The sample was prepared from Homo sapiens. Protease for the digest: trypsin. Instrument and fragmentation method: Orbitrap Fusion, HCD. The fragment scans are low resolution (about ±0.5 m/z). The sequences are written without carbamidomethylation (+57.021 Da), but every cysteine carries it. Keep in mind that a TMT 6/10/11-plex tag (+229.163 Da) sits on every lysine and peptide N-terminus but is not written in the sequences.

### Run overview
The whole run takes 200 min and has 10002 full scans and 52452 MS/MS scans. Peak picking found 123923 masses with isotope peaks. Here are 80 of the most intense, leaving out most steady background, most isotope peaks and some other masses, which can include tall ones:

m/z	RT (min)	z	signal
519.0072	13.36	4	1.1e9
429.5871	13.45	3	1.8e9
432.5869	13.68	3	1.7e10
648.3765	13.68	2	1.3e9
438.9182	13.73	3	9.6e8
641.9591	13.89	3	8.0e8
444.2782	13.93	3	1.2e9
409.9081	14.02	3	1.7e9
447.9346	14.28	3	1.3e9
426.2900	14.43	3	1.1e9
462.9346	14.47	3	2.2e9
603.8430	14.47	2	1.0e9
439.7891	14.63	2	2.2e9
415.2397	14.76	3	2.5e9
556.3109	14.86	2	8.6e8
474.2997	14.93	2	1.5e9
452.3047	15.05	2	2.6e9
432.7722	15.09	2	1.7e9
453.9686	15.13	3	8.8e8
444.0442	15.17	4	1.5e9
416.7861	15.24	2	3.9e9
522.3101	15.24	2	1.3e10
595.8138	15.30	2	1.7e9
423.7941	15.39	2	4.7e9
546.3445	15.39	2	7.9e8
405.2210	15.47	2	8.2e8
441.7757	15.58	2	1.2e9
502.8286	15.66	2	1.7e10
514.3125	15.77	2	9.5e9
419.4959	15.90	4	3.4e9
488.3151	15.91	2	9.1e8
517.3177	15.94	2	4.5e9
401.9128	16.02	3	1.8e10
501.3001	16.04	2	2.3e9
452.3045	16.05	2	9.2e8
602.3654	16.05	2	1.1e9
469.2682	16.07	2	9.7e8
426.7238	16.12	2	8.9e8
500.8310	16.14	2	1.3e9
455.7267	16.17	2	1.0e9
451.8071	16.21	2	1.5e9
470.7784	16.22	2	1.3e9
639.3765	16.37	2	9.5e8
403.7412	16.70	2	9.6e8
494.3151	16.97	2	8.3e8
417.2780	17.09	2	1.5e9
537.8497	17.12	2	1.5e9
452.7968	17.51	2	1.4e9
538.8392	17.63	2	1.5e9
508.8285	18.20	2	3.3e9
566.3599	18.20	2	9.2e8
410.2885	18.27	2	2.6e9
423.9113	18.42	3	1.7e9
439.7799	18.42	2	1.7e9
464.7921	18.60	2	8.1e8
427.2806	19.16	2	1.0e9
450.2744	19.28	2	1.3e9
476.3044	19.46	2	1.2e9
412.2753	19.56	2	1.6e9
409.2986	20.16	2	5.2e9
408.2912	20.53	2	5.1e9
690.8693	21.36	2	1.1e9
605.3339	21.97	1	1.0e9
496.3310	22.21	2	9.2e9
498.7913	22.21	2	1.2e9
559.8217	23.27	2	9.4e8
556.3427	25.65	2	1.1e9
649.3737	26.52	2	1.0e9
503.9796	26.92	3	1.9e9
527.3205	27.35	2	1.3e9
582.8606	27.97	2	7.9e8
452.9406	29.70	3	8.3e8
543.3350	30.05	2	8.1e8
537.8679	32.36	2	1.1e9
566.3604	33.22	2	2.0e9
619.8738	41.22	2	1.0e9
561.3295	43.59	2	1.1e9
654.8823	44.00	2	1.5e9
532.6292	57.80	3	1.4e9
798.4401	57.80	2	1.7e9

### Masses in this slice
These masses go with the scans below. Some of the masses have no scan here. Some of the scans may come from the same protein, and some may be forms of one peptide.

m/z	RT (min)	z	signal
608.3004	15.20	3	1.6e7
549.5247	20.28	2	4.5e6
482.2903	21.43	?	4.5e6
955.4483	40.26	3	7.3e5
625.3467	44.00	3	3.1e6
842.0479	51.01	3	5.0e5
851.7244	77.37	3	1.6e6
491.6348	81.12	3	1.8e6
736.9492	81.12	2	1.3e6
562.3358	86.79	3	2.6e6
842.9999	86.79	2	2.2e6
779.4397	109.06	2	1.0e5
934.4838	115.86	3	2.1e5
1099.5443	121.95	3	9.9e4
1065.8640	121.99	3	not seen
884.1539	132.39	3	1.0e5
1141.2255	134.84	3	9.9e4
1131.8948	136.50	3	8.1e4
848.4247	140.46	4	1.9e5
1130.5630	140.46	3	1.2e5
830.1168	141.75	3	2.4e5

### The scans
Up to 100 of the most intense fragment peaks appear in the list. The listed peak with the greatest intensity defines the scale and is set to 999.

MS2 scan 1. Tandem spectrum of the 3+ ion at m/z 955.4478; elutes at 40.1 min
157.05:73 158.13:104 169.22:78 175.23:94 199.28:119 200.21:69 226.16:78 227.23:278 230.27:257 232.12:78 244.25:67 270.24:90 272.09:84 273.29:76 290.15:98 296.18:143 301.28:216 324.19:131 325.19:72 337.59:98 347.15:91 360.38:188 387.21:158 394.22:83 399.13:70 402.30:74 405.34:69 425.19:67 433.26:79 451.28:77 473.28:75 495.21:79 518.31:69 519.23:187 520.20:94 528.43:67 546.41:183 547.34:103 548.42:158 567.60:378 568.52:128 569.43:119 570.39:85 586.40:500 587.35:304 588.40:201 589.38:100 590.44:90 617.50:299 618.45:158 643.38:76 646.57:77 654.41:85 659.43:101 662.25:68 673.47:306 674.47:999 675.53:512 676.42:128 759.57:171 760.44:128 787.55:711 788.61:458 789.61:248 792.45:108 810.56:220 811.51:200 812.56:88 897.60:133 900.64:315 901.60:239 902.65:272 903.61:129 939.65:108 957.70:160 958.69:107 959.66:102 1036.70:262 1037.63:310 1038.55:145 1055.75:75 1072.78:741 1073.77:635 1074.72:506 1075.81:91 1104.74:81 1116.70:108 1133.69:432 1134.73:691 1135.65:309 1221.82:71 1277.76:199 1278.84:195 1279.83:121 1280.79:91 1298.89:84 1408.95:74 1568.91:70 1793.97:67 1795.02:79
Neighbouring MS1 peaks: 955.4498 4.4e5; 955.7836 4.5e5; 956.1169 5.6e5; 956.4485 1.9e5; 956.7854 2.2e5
Putative peptide: ATGSAGLLGDPECEGSPPEHSPEQGR (confidence 99%)
Protein: Brefeldin A-inhibited guanine nucleotide-exchange protein 3 (ARFGEF3, Q5TH69)
Ions assigned:
mz,ion
175.23,y1
360.38,y3
586.40,y5
673.47,y6
810.56,y7
1036.70,y9
1133.69,y10
567.60,y10 2+
1277.76,y12
301.28,b1
402.30,b2
230.27,b3 2+
546.41,b4
617.50,b5
674.47,b6
787.55,b7
900.64,b8
957.70,b9
1072.78,b10
1298.89,b12
792.45,y7-H2O
528.43,b4-H2O
646.57,a6
759.57,a7
939.65,y8 or b9-H2O
618.45,b5 isotope
675.53,b6 isotope
788.61,b7 isotope
958.69,b9 isotope
1073.77,b10 isotope
1278.84,y12 isotope

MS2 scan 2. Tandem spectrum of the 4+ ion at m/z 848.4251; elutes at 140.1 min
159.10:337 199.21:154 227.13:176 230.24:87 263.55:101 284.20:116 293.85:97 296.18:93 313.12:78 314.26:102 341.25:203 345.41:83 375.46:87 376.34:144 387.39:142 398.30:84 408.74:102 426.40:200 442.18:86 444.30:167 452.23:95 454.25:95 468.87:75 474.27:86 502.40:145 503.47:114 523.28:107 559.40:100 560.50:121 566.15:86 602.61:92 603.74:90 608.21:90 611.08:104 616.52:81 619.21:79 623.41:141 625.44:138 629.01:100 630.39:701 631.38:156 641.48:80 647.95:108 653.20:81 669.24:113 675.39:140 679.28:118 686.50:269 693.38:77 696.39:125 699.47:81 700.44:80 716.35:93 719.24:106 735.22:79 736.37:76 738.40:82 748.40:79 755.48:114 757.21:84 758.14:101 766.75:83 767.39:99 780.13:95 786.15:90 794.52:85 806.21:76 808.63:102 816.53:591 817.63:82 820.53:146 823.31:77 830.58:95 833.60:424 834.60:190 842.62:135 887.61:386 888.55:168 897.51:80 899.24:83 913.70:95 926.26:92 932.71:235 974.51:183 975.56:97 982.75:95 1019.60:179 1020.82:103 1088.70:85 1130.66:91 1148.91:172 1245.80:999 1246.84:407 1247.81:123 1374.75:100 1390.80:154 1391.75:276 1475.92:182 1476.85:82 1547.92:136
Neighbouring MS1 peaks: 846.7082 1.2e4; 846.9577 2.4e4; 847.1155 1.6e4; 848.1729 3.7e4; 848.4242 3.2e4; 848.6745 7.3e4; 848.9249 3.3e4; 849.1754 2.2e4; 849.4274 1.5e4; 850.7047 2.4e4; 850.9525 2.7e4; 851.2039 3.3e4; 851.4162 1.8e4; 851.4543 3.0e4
Putative peptide: EEAAWASSSAGNPADGLATEPESVFALDVLR at M+1 (confidence 95%)
Protein: Surfeit locus protein 6 (SURF6, O75683)
Ions assigned:
mz,ion
387.39,y3
502.40,y4
686.50,y6
833.60,y7
932.71,y8
1019.60,y9
1245.80,y11
623.41,y11 2+
1374.75,y12
1475.92,y13
830.58,y15 2+
559.40,b3
630.39,b4
816.53,b5
887.61,b6
974.51,b7
1390.80,b12
913.70,b17-H2O 2+
1130.66,b9-H2O or y10-H2O
159.10,W immonium
631.38,b4 isotope
817.63,b5 isotope
834.60,y7 isotope
888.55,b6 isotope
975.56,b7 isotope
1246.84,y11 isotope
1476.85,y13 isotope

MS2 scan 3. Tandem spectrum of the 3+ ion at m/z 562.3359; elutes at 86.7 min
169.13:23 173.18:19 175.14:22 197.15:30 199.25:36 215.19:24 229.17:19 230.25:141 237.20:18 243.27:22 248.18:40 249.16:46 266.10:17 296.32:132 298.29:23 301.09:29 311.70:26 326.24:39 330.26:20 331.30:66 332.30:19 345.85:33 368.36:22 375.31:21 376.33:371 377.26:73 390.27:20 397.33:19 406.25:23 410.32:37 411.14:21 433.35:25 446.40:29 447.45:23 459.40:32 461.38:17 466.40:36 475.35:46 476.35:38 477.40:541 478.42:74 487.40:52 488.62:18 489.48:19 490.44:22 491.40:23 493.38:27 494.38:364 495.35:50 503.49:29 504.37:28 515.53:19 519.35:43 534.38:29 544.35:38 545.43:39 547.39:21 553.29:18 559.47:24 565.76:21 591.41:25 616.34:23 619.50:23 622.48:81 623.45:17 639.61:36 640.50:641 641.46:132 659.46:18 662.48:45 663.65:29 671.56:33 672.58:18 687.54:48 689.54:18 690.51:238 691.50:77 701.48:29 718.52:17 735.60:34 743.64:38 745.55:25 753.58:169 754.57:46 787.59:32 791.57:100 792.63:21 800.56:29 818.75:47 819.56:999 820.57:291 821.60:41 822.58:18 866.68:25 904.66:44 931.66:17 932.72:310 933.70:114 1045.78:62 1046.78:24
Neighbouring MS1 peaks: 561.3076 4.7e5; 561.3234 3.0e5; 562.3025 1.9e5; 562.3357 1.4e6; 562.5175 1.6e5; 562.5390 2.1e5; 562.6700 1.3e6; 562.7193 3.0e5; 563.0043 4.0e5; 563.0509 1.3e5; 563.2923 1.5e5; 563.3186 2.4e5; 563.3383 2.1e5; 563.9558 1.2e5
Putative peptide: TYPVEILYTK (confidence 99%)
Protein: ATP-dependent RNA helicase DHX8 (DHX8, Q14562)
Ions assigned:
mz,ion
376.33,y1
477.40,y2
640.50,y3
753.58,y4
866.68,y5
331.30,b1
494.38,b2
591.41,b3
296.32,b3 2+
690.51,b4
819.56,b5
932.72,b6
1045.78,b7
459.40,y2-H2O
622.48,y3-H2O
735.60,y4-H2O
466.40,a2
791.57,a5
377.26,y1 isotope
478.42,y2 isotope
495.35,b2 isotope
623.45,y3-H2O isotope
641.46,y3 isotope
691.50,b4 isotope
754.57,y4 isotope
820.57,b5 isotope
933.70,b6 isotope
1046.78,b7 isotope

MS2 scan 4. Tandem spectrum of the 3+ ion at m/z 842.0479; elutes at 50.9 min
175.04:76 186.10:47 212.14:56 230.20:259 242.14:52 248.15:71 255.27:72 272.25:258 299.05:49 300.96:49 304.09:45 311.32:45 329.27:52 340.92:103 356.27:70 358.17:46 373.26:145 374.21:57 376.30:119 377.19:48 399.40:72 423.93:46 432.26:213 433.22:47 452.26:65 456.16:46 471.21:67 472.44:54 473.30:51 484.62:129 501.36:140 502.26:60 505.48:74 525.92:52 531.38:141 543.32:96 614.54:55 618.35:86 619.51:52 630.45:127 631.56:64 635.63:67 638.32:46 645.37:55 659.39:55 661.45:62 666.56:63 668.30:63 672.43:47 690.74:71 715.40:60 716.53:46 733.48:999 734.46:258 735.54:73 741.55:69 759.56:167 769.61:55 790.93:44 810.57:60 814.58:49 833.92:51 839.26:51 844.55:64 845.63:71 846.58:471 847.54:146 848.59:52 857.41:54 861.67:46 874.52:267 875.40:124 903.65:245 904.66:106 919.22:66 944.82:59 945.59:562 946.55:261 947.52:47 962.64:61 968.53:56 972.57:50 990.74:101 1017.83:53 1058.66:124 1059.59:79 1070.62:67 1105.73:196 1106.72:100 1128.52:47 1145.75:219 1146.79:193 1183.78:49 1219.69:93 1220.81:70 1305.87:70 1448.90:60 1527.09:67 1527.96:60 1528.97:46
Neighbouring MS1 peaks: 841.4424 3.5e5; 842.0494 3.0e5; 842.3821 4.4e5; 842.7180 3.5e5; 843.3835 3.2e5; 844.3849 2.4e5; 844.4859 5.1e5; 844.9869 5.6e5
Putative peptide: SDVSDIGSDNCSLADEEQTPR (confidence 99%)
Protein: Brefeldin A-inhibited guanine nucleotide-exchange protein 3 (ARFGEF3, Q5TH69)
Ions assigned:
mz,ion
272.25,y2
373.26,y3
501.36,y4
630.45,y5
759.56,y6
874.52,y7
945.59,y8
1058.66,y9
1145.75,y10
432.26,b2
531.38,b3
618.35,b4
733.48,b5
846.58,b6
903.65,b7
990.74,b8
1105.73,b9
1219.69,b10
255.27,y2-NH3
741.55,y6-H2O
972.57,b8-H2O
962.64,a8
433.22,b2 isotope
502.26,y4 isotope
631.56,y5 isotope
734.46,b5 isotope
847.54,b6 isotope
875.40,y7 isotope
904.66,b7 isotope
946.55,y8 isotope
1059.59,y9 isotope
1106.72,b9 isotope
1146.79,y10 isotope
1220.81,b10 isotope

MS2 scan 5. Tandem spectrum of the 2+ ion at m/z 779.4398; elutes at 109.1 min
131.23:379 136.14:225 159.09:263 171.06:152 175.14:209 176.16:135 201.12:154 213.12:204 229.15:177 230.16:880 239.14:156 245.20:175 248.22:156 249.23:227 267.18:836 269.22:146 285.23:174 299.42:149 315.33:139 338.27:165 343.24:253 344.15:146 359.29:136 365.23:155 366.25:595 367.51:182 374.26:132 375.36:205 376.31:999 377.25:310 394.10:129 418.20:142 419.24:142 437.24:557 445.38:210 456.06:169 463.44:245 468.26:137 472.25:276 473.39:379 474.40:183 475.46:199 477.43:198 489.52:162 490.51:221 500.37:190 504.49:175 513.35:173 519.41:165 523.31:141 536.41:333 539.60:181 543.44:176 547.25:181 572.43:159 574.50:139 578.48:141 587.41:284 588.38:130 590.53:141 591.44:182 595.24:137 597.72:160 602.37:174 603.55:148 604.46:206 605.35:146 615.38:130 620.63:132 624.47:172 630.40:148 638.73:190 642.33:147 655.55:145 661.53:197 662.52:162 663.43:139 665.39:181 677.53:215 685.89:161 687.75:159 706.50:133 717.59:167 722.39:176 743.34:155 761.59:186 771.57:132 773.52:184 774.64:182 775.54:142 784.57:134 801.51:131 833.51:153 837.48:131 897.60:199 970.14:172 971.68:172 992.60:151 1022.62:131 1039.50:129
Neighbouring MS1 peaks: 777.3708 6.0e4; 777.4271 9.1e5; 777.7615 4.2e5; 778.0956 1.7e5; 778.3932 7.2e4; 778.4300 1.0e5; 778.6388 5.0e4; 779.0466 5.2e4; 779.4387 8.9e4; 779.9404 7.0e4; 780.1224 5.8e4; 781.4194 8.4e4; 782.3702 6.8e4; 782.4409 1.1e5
Putative peptide: LEDYFWVK (confidence 90%)
Protein: CMP-N-acetylneuraminate-beta-galactosamide-alpha-2,3-sialyltransferase 4 (ST3GAL4, Q11206)
Ions assigned:
mz,ion
376.31,y1
475.46,y2
661.53,y3
971.68,y5
343.24,b1
472.25,b2
587.41,b3
897.60,b5
315.33,a1
136.14,Y immonium
159.09,W immonium
377.25,y1 isotope
588.38,b3 isotope

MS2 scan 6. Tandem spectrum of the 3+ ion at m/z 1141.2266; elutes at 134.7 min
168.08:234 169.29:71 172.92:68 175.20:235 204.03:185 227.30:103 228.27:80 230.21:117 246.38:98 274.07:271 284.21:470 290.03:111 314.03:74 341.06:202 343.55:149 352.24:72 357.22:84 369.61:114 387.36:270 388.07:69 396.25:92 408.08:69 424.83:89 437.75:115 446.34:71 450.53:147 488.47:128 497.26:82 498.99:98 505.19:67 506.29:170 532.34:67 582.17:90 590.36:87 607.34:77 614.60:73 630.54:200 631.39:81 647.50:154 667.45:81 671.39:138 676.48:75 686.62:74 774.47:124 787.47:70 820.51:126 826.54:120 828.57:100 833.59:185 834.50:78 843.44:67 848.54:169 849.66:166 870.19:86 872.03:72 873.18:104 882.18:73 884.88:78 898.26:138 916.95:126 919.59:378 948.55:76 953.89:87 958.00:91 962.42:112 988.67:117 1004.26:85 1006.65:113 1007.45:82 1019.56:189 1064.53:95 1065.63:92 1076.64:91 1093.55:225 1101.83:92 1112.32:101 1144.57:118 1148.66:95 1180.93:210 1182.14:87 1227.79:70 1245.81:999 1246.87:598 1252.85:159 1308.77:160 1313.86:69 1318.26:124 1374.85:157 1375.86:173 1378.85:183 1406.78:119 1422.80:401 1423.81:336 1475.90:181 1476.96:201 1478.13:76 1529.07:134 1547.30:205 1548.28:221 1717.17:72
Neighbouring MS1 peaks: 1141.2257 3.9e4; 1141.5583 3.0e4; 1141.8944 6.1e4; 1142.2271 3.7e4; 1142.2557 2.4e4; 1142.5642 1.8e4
Putative peptide: EEAAW(diox)ASSSAGNPADGLATEPESVFALDVLR (confidence 90%)
Protein: Surfeit locus protein 6 (SURF6, O75683)
Ions assigned:
mz,ion
175.20,y1
387.36,y3
686.62,y6
833.59,y7
1019.56,y9
1148.66,y10
1245.81,y11
1374.85,y12
1475.90,y13
1717.17,y16
488.47,b2
630.54,b4
848.54,b5
919.59,b6
1006.65,b7
1093.55,b8
1308.77,b11
1422.80,b12
882.18,b16 2+
1227.79,y11-H2O
988.67,b7-H2O
873.18,b16-H2O 2+
820.51,a5
631.39,b4 isotope
834.50,y7 isotope
1246.87,y11 isotope
1423.81,b12 isotope
1476.96,y13 isotope

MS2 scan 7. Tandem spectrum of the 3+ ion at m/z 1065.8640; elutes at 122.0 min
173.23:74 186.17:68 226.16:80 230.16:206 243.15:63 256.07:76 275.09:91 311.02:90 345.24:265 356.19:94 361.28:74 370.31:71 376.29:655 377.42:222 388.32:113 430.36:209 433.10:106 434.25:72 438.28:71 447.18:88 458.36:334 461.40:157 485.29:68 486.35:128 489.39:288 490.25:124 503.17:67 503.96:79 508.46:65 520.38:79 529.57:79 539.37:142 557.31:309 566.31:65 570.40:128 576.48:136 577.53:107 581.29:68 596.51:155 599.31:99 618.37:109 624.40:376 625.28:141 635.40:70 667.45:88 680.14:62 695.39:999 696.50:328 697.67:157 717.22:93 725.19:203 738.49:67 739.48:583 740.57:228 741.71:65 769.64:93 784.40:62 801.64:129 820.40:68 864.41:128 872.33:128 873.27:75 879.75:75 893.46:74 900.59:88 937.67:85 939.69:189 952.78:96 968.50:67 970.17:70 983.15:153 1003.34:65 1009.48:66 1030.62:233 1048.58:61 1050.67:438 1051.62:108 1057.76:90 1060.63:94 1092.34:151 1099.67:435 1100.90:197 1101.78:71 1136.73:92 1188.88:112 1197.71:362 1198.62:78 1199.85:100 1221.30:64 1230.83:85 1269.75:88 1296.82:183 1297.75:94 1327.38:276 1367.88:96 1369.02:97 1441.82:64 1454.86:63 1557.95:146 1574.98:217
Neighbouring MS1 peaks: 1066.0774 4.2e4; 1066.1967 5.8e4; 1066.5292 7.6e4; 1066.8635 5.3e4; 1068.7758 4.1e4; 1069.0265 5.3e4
Putative peptide: CAYAPSGNFVACGGLDNICSIYSLK (confidence 99%)
Protein: Guanine nucleotide-binding protein G(I)/G(S)/G(T) subunit beta-2 (GNB2, P62879)
Ions assigned:
mz,ion
376.29,y1
489.39,y2
576.48,y3
739.48,y4
370.31,y4 2+
939.69,y6
1099.67,y7
1441.82,y10
461.40,b2
624.40,b3
695.39,b4
879.75,b6
1050.67,b8
1197.71,b9
1296.82,b10
1367.88,b11
596.51,a3
667.45,a4
377.42,y1 isotope
490.25,y2 isotope
625.28,b3 isotope
696.50,b4 isotope
740.57,y4 isotope
1051.62,b8 isotope
1198.62,b9 isotope
1297.75,b10 isotope

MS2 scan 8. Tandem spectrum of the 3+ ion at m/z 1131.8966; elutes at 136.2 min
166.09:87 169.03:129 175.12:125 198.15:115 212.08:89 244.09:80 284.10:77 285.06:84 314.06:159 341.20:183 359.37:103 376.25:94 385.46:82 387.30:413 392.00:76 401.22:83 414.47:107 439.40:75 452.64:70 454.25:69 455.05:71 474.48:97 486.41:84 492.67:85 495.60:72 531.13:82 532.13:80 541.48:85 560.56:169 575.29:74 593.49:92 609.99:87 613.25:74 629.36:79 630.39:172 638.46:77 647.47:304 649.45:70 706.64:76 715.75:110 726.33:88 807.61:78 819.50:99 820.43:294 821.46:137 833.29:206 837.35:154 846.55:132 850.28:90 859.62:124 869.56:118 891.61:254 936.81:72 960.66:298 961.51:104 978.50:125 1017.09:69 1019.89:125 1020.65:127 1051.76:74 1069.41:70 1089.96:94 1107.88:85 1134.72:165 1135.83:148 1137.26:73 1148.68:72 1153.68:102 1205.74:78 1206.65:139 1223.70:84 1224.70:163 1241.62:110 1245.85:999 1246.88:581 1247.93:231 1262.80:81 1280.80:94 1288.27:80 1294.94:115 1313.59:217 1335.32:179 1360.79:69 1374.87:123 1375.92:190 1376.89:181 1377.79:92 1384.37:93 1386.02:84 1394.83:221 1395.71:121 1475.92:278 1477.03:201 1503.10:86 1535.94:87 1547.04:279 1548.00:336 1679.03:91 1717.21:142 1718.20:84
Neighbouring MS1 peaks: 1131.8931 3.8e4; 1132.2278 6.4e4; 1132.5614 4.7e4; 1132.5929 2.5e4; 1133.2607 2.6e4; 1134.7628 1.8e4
Compared with scan 6, this peptide measures about 27.99 Da lighter. The peaks in common include that scan's y1, y3, y9, y10, y11, y12, y13 and y16. Moved by the same mass: that scan's b5 to 820.43, b6 to 891.61, b7 to 978.50, b11 to 1280.80, b12 to 1394.83.
Putative peptide: EEAAW(kyn)ASSSAGNPADGLATEPESVFALDVLR (confidence 90%)
Protein: Surfeit locus protein 6 (SURF6, O75683)
Ions assigned:
mz,ion
175.12,y1
387.30,y3
1019.89,y9
1148.68,y10
575.29,y10 2+
1245.85,y11
1374.87,y12
1475.92,y13
1547.04,y14
1717.21,y16
359.37,b1
630.39,b4
820.43,b5
891.61,b6
978.50,b7
1223.70,b10
1280.80,b11
1394.83,b12
541.48,b3-H2O
1134.72,b9-H2O
1205.74,b10-H2O
1262.80,b11-H2O
821.46,b5 isotope
1135.83,b9-H2O isotope
1246.88,y11 isotope
1395.71,b12 isotope
1477.03,y13 isotope
1548.00,y14 isotope
1718.20,y16 isotope

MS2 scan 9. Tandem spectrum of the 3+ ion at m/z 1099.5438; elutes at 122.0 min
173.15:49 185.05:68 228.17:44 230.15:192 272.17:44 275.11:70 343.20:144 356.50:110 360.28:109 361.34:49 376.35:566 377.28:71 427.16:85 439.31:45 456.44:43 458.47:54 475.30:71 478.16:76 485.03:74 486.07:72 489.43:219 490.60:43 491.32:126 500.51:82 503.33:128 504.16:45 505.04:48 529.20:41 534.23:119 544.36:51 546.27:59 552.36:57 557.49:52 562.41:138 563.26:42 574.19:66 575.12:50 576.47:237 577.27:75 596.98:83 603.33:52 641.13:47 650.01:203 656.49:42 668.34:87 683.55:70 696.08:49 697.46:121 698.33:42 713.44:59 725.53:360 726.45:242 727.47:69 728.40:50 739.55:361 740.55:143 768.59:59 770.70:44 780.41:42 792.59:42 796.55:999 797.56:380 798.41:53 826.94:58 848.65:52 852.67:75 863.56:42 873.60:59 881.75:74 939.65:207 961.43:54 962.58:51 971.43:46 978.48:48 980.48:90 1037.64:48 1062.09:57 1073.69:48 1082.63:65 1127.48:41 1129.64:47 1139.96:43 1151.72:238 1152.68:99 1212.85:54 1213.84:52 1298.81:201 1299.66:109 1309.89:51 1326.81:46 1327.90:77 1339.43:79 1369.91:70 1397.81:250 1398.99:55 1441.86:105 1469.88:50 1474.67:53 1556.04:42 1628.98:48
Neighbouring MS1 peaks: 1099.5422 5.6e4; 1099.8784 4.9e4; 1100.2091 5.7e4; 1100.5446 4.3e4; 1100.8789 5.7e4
Against scan 7, this peptide measures about 101.04 Da heavier. Recurring here: that scan's y1, y2, y3, y4, y6 and y10. Moved by the same mass: scan 7's b2 to 562.41 (b3 here), b3 to 725.53 (b4 here), b4 to 796.55 (b5 here), b6 to 980.48 (b7 here), b8 to 1151.72 (b9 here).
Putative peptide: TCAYAPSGNFVACGGLDNICSIYSLK (confidence 99%)
Protein: Guanine nucleotide-binding protein G(I)/G(S)/G(T) subunit beta-2 (GNB2, P62879)
Ions assigned:
mz,ion
376.35,y1
489.43,y2
576.47,y3
739.55,y4
852.67,y5
427.16,y5 2+
939.65,y6
1212.85,y8
1326.81,y9
1441.86,y10
1073.69,y17 2+
491.32,b2
562.41,b3
725.53,b4
796.55,b5
980.48,b7
1037.64,b8
1151.72,b9
1298.81,b10
650.01,b10 2+
1397.81,b11
1628.98,b13
1082.63,y7-NH3
544.36,b3-H2O
697.46,a4
377.28,y1 isotope
490.60,y2 isotope
563.26,b3 isotope
577.27,y3 isotope
740.55,y4 isotope
797.56,b5 isotope
1152.68,b9 isotope
1213.84,y8 isotope
1299.66,b10 isotope
1398.99,b11 isotope

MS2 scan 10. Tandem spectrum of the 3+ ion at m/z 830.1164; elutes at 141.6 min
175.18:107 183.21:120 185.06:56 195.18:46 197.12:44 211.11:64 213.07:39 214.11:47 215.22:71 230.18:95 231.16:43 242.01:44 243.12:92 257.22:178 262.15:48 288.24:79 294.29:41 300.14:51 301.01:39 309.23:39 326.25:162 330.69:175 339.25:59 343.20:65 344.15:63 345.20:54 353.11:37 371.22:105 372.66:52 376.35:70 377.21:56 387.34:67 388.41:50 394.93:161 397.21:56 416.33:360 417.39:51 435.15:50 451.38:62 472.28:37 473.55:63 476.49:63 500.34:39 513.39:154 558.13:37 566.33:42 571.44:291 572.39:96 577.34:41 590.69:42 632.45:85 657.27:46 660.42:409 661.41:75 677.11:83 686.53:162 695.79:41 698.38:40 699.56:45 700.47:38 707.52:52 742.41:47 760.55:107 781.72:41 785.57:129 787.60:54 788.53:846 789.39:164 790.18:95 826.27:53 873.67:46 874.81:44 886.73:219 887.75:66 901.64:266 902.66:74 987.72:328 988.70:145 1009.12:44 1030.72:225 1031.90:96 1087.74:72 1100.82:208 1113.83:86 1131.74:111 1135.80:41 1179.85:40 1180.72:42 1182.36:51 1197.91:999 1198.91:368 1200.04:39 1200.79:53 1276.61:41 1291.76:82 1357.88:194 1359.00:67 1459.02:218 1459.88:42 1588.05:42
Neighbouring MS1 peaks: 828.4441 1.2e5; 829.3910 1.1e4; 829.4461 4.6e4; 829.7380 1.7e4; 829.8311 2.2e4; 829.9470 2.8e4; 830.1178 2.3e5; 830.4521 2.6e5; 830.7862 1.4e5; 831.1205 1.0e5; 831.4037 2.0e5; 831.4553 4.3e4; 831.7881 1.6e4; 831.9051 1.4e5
Putative peptide: DAPFQLETCPLTTVDALVLR (confidence 99%)
Protein: Transmembrane protein 161A (TMEM161A, Q9NX61)
Ions assigned:
mz,ion
175.18,y1
288.24,y2
387.34,y3
571.44,y5
686.53,y6
785.57,y7
886.73,y8
987.72,y9
1100.82,y10
1197.91,y11
1357.88,y12
1459.02,y13
1588.05,y14
416.33,b2
513.39,b3
660.42,b4
788.53,b5
394.93,b5 2+
901.64,b6
1030.72,b7
1131.74,b8
1291.76,b9
1179.85,y11-H2O
632.45,a4
760.55,a5
873.67,a6
417.39,b2 isotope
572.39,y5 isotope
661.41,b4 isotope
789.39,b5 isotope
887.75,y8 isotope
902.66,b6 isotope
1031.90,b7 isotope
1198.91,y11 isotope
1359.00,y12 isotope
1459.88,y13 isotope

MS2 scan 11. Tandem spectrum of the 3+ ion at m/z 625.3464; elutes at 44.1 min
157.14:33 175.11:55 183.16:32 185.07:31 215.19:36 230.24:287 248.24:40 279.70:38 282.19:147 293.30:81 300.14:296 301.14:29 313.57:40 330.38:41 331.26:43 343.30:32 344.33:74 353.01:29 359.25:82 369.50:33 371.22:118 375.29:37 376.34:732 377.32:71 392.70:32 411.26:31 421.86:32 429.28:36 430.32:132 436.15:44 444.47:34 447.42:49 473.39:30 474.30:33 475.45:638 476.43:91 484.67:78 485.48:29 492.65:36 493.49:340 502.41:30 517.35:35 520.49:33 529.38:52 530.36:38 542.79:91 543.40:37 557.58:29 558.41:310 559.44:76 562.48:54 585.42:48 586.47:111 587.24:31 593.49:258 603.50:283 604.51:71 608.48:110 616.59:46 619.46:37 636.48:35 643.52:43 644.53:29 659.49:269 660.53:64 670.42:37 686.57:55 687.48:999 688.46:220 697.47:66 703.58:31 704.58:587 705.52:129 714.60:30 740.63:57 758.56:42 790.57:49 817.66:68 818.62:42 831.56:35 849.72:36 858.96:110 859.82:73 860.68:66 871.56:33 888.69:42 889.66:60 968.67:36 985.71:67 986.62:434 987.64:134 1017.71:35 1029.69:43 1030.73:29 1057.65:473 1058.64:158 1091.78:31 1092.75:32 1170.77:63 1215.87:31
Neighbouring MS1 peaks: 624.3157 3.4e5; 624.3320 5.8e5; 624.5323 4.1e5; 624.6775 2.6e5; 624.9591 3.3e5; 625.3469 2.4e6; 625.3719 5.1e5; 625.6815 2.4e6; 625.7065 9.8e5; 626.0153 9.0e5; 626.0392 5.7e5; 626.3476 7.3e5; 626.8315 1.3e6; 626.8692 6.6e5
Putative peptide: EAQEPSDAITQVK (confidence 99%)
Protein: Brefeldin A-inhibited guanine nucleotide-exchange protein 3 (ARFGEF3, Q5TH69)
Ions assigned:
mz,ion
376.34,y1
475.45,y2
603.50,y3
704.58,y4
817.66,y5
888.69,y6
502.41,y7 2+
758.56,y12 2+
359.25,b1
430.32,b2
558.41,b3
687.48,b4
871.56,b6
986.62,b7
1057.65,b8
529.38,b8 2+
686.57,y4-H2O
670.42,b4-NH3
493.49,y7-H2O 2+ or b7 2+
377.32,y1 isotope
476.43,y2 isotope
559.44,b3 isotope
604.51,y3 isotope
688.46,b4 isotope
705.52,y4 isotope
818.62,y5 isotope
987.64,b7 isotope
1058.64,b8 isotope

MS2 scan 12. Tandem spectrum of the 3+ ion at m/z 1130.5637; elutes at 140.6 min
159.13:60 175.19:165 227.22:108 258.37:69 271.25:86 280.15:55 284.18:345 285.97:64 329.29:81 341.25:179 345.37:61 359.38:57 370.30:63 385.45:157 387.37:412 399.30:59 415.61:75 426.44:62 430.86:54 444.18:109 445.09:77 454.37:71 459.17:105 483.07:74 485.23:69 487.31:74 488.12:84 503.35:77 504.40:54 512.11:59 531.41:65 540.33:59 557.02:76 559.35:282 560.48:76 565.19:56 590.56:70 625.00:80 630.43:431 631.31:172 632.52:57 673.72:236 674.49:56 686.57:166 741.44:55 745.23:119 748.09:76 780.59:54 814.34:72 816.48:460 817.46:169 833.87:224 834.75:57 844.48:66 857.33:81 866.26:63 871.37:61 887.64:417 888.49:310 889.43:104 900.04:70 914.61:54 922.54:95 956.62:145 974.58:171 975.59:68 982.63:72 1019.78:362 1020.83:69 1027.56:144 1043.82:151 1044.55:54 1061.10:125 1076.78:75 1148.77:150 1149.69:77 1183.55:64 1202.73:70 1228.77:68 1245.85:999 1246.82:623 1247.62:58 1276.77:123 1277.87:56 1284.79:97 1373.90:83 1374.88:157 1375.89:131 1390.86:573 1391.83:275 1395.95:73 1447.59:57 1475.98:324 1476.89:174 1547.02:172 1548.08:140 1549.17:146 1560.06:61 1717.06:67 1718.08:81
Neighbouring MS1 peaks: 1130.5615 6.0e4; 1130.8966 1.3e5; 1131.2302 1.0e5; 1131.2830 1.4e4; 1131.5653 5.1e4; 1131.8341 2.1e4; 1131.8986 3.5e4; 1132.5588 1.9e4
Against scan 8, the neutral mass is about 4.00 Da lighter. The peaks in common include scan 8's y1, y3, y9, y11, y12, y13, y14 and y16. Shifted by that mass: scan 8's b5 to 816.48, b6 to 887.64, b7 to 974.58, b11 to 1276.77, b12 to 1390.86.
Putative peptide: EEAAWASSSAGNPADGLATEPESVFALDVLR (confidence 99%)
Protein: Surfeit locus protein 6 (SURF6, O75683)
Ions assigned:
mz,ion
175.19,y1
387.37,y3
686.57,y6
833.87,y7
1019.78,y9
1245.85,y11
1374.88,y12
1475.98,y13
1547.02,y14
1717.06,y16
359.38,b1
559.35,b3
630.43,b4
816.48,b5
887.64,b6
974.58,b7
1276.77,b11
1390.86,b12
866.26,b16 2+
922.54,b17 2+
271.25,y2-NH3
370.30,y3-NH3
1228.77,y11-NH3
956.62,b7-H2O
1373.90,b12-NH3
857.33,b16-H2O 2+
488.12,b7 2+ or b2
1148.77,y10 or b9
159.13,W immonium
560.48,b3 isotope
631.31,b4 isotope
817.46,b5 isotope
834.75,y7 isotope
975.59,b7 isotope
1020.83,y9 isotope
1246.82,y11 isotope
1277.87,b11 isotope
1375.89,y12 isotope
1391.83,b12 isotope
1476.89,y13 isotope
1548.08,y14 isotope
1718.08,y16 isotope

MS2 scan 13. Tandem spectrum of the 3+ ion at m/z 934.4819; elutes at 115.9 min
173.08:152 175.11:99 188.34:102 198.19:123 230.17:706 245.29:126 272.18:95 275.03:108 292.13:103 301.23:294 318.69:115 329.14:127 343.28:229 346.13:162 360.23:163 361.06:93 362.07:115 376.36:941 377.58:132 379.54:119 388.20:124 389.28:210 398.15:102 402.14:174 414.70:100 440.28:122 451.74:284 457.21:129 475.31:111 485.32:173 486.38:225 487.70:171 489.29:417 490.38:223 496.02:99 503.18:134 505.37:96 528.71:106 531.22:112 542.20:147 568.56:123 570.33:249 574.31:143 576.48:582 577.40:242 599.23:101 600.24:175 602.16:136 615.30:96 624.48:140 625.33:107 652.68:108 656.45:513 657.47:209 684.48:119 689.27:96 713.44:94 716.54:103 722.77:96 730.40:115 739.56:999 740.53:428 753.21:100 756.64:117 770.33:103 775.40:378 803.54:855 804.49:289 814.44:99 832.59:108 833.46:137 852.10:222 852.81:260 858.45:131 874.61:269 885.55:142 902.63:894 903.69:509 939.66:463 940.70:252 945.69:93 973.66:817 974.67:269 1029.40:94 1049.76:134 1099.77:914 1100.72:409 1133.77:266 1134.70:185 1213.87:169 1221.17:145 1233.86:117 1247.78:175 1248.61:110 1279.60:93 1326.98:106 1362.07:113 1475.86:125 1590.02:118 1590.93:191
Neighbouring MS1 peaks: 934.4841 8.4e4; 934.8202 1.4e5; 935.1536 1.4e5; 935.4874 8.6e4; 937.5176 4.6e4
Relative to scan 7, this peptide measures about 394.15 Da lighter. Recurring here: that scan's y1, y2, y3, y4, y6 and y7. Moved by the same mass: scan 7's b4 to 301.23 (b1 here), b6 to 485.32 (b3 here), b8 to 656.45 (b5 here), b9 to 803.54 (b6 here), b10 to 902.63 (b7 here).
Putative peptide: APSGNFVACGGLDNICSIYSLK (confidence 99%)
Protein: Guanine nucleotide-binding protein G(I)/G(S)/G(T) subunit beta-2 (GNB2, P62879)
Ions assigned:
mz,ion
376.36,y1
489.29,y2
245.29,y2 2+
576.48,y3
739.56,y4
939.66,y6
1099.77,y7
301.23,b1
485.32,b3
656.45,b5
803.54,b6
902.63,b7
973.66,b8
1133.77,b9
1247.78,b11
624.48,b11 2+
1475.86,b13
852.10,b15 2+
1213.87,b21 2+
885.55,b7-NH3
874.61,a7
577.40,y3 isotope
657.47,b5 isotope
740.53,y4 isotope
804.49,b6 isotope
903.69,b7 isotope
940.70,y6 isotope
974.67,b8 isotope
1100.72,y7 isotope
1134.70,b9 isotope
1248.61,b11 isotope

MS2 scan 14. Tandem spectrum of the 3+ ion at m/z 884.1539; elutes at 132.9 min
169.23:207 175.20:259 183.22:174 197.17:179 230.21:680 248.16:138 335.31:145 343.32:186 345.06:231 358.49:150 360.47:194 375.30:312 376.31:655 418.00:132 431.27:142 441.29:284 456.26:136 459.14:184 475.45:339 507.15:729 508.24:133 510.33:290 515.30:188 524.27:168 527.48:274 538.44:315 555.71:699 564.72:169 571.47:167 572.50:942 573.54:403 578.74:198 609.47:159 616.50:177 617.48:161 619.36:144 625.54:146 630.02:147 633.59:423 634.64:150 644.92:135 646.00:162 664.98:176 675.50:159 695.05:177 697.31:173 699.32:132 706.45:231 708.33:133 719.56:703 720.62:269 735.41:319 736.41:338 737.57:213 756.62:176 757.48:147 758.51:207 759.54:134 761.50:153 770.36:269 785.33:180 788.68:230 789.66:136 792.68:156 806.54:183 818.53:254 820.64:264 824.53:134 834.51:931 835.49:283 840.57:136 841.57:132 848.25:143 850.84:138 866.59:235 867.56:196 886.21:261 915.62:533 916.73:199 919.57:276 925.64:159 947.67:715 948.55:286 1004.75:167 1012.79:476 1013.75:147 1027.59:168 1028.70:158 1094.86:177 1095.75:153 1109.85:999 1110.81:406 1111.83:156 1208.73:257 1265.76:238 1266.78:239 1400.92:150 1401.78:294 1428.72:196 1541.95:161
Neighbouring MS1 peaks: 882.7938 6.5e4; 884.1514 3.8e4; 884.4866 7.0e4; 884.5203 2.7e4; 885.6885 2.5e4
Putative peptide: SSCGNVLFNGYLPPPVFPVK (confidence 99%)
Protein: SH3KBP1-binding protein 1 (SHKBP1, Q8TBC3)
Ions assigned:
mz,ion
475.45,y2
572.50,y3
719.56,y4
360.47,y4 2+
818.53,y5
915.62,y6
1012.79,y7
507.15,y7 2+
1109.85,y8
555.71,y8 2+
735.41,b5
834.51,b6
947.67,b7
1208.73,b9
1265.76,b10
633.59,b10 2+
1428.72,b11
1541.95,b12
806.54,a6
919.57,a7
376.31,y1 or a2
573.54,y3 isotope
720.62,y4 isotope
835.49,b6 isotope
916.73,y6 isotope
948.55,b7 isotope
1013.75,y7 isotope
1110.81,y8 isotope

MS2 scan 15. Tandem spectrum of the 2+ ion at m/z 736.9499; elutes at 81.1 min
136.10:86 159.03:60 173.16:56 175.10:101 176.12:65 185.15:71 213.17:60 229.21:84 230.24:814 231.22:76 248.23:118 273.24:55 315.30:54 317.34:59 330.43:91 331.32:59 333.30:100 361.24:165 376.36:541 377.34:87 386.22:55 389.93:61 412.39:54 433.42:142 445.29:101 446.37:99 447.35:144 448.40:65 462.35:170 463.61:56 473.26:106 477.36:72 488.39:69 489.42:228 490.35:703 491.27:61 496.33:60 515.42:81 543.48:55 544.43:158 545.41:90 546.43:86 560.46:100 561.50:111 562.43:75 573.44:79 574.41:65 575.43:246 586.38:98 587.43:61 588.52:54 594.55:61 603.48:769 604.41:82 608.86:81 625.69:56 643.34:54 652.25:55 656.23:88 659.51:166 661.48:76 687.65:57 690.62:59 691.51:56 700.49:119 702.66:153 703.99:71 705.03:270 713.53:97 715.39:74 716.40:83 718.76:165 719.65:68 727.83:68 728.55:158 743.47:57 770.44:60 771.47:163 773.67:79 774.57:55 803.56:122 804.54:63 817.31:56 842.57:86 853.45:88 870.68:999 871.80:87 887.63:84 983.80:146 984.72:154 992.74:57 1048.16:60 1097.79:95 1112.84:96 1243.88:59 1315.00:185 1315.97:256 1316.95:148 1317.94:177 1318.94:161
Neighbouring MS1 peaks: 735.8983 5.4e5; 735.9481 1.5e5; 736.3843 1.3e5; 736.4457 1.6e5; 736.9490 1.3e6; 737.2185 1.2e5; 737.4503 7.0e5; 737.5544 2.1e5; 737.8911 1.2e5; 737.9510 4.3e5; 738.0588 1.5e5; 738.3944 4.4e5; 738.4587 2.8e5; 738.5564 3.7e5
Putative peptide: MELPAVNLK (confidence 99%)
Protein: Type-1 angiotensin II receptor-associated protein (AGTRAP, Q6RW13)
Ions assigned:
mz,ion
376.36,y1
489.42,y2
702.66,y4
773.67,y5
870.68,y6
983.80,y7
1112.84,y8
361.24,b1
490.35,b2
700.49,b4
771.47,b5
984.72,b7
1097.79,b8
333.30,a1
462.35,a2
575.43,a3
842.57,a6
586.38,y3-NH3 or b3-NH3
603.48,y3 or b3
377.34,y1 isotope
491.27,b2 isotope
871.80,y6 isotope

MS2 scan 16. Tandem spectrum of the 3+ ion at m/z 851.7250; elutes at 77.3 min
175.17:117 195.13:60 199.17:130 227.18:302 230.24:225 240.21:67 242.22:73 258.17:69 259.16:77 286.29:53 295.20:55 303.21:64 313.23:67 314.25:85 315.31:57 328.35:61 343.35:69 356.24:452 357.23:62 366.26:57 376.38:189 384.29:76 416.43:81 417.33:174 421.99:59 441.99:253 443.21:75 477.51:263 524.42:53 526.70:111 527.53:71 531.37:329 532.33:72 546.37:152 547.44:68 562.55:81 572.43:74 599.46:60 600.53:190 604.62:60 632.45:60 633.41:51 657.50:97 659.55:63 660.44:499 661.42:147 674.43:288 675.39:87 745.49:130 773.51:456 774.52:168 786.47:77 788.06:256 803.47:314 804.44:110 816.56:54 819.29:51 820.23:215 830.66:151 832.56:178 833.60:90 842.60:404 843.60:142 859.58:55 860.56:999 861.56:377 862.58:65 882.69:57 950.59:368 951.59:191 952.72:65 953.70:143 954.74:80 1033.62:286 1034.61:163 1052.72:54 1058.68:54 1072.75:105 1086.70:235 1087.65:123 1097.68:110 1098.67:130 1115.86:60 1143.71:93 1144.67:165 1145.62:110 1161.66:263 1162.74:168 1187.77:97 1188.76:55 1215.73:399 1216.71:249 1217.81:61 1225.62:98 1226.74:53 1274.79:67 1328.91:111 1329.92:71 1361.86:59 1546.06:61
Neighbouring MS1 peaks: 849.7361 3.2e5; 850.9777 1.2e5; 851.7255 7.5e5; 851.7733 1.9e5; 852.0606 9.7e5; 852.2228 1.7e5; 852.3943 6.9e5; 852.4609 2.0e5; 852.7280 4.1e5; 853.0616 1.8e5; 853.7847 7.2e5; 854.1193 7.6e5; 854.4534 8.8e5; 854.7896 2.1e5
Putative peptide: GEDELSPEEIQM(ox)FEQENQR (confidence 99%)
Protein: Syntaxin-18 (STX18, Q9P2W9)
Ions assigned:
mz,ion
175.17,y1
303.21,y2
417.33,y3
546.37,y4
674.43,y5
803.47,y6
950.59,y7
1097.68,y8
1225.62,y9
416.43,b2
531.37,b3
660.44,b4
773.51,b5
860.56,b6
1086.70,b8
1215.73,b9
286.29,y2-NH3
657.50,y5-NH3
786.47,y6-NH3
842.60,b6-H2O
599.46,b9-H2O 2+
632.45,a4
745.49,a5
832.56,a6
1058.68,a8
532.33,b3 isotope
547.44,y4 isotope
661.42,b4 isotope
675.39,y5 isotope
774.52,b5 isotope
804.44,y6 isotope
843.60,b6-H2O isotope
861.56,b6 isotope
951.59,y7 isotope
1087.65,b8 isotope
1216.71,b9 isotope
1226.74,y9 isotope

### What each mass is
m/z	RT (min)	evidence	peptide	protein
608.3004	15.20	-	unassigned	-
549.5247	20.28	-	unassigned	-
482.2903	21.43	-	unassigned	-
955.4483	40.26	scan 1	ATGSAGLLGDPECEGSPPEHSPEQGR	ARFGEF3
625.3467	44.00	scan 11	EAQEPSDAITQVK	ARFGEF3
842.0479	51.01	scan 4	SDVSDIGSDNCSLADEEQTPR	ARFGEF3
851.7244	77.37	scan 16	GEDELSPEEIQM(ox)FEQENQR	STX18
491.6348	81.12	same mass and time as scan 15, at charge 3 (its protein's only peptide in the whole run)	MELPAVNLK	AGTRAP (rests on one peptide)
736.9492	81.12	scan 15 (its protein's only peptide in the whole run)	MELPAVNLK	AGTRAP (rests on one peptide)
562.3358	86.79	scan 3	TYPVEILYTK	DHX8
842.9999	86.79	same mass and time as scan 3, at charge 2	TYPVEILYTK	DHX8
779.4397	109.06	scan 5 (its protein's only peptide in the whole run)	LEDYFWVK	ST3GAL4 (rests on one peptide)
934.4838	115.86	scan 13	APSGNFVACGGLDNICSIYSLK	GNB2
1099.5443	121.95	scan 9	TCAYAPSGNFVACGGLDNICSIYSLK	GNB2
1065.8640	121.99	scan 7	CAYAPSGNFVACGGLDNICSIYSLK	GNB2
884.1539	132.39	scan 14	SSCGNVLFNGYLPPPVFPVK	SHKBP1
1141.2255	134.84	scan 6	EEAAW(diox)ASSSAGNPADGLATEPESVFALDVLR	SURF6
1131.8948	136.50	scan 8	EEAAW(kyn)ASSSAGNPADGLATEPESVFALDVLR	SURF6
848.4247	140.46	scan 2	EEAAWASSSAGNPADGLATEPESVFALDVLR at M+1	SURF6
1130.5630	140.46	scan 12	EEAAWASSSAGNPADGLATEPESVFALDVLR	SURF6
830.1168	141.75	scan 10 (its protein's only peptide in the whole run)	DAPFQLETCPLTTVDALVLR	TMEM161A (rests on one peptide)

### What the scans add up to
- Scans 1, 4 and 11: 3 peptides of Brefeldin A-inhibited guanine nucleotide-exchange protein 3 (ARFGEF3, Q5TH69). These scans cover residues 625-645, 955-967 and 1046-1071 of its 2177 residues.
- Scans 7, 9 and 13: 3 peptides of Guanine nucleotide-binding protein G(I)/G(S)/G(T) subunit beta-2 (GNB2, P62879). These scans cover residues 102-127 of its 340 residues.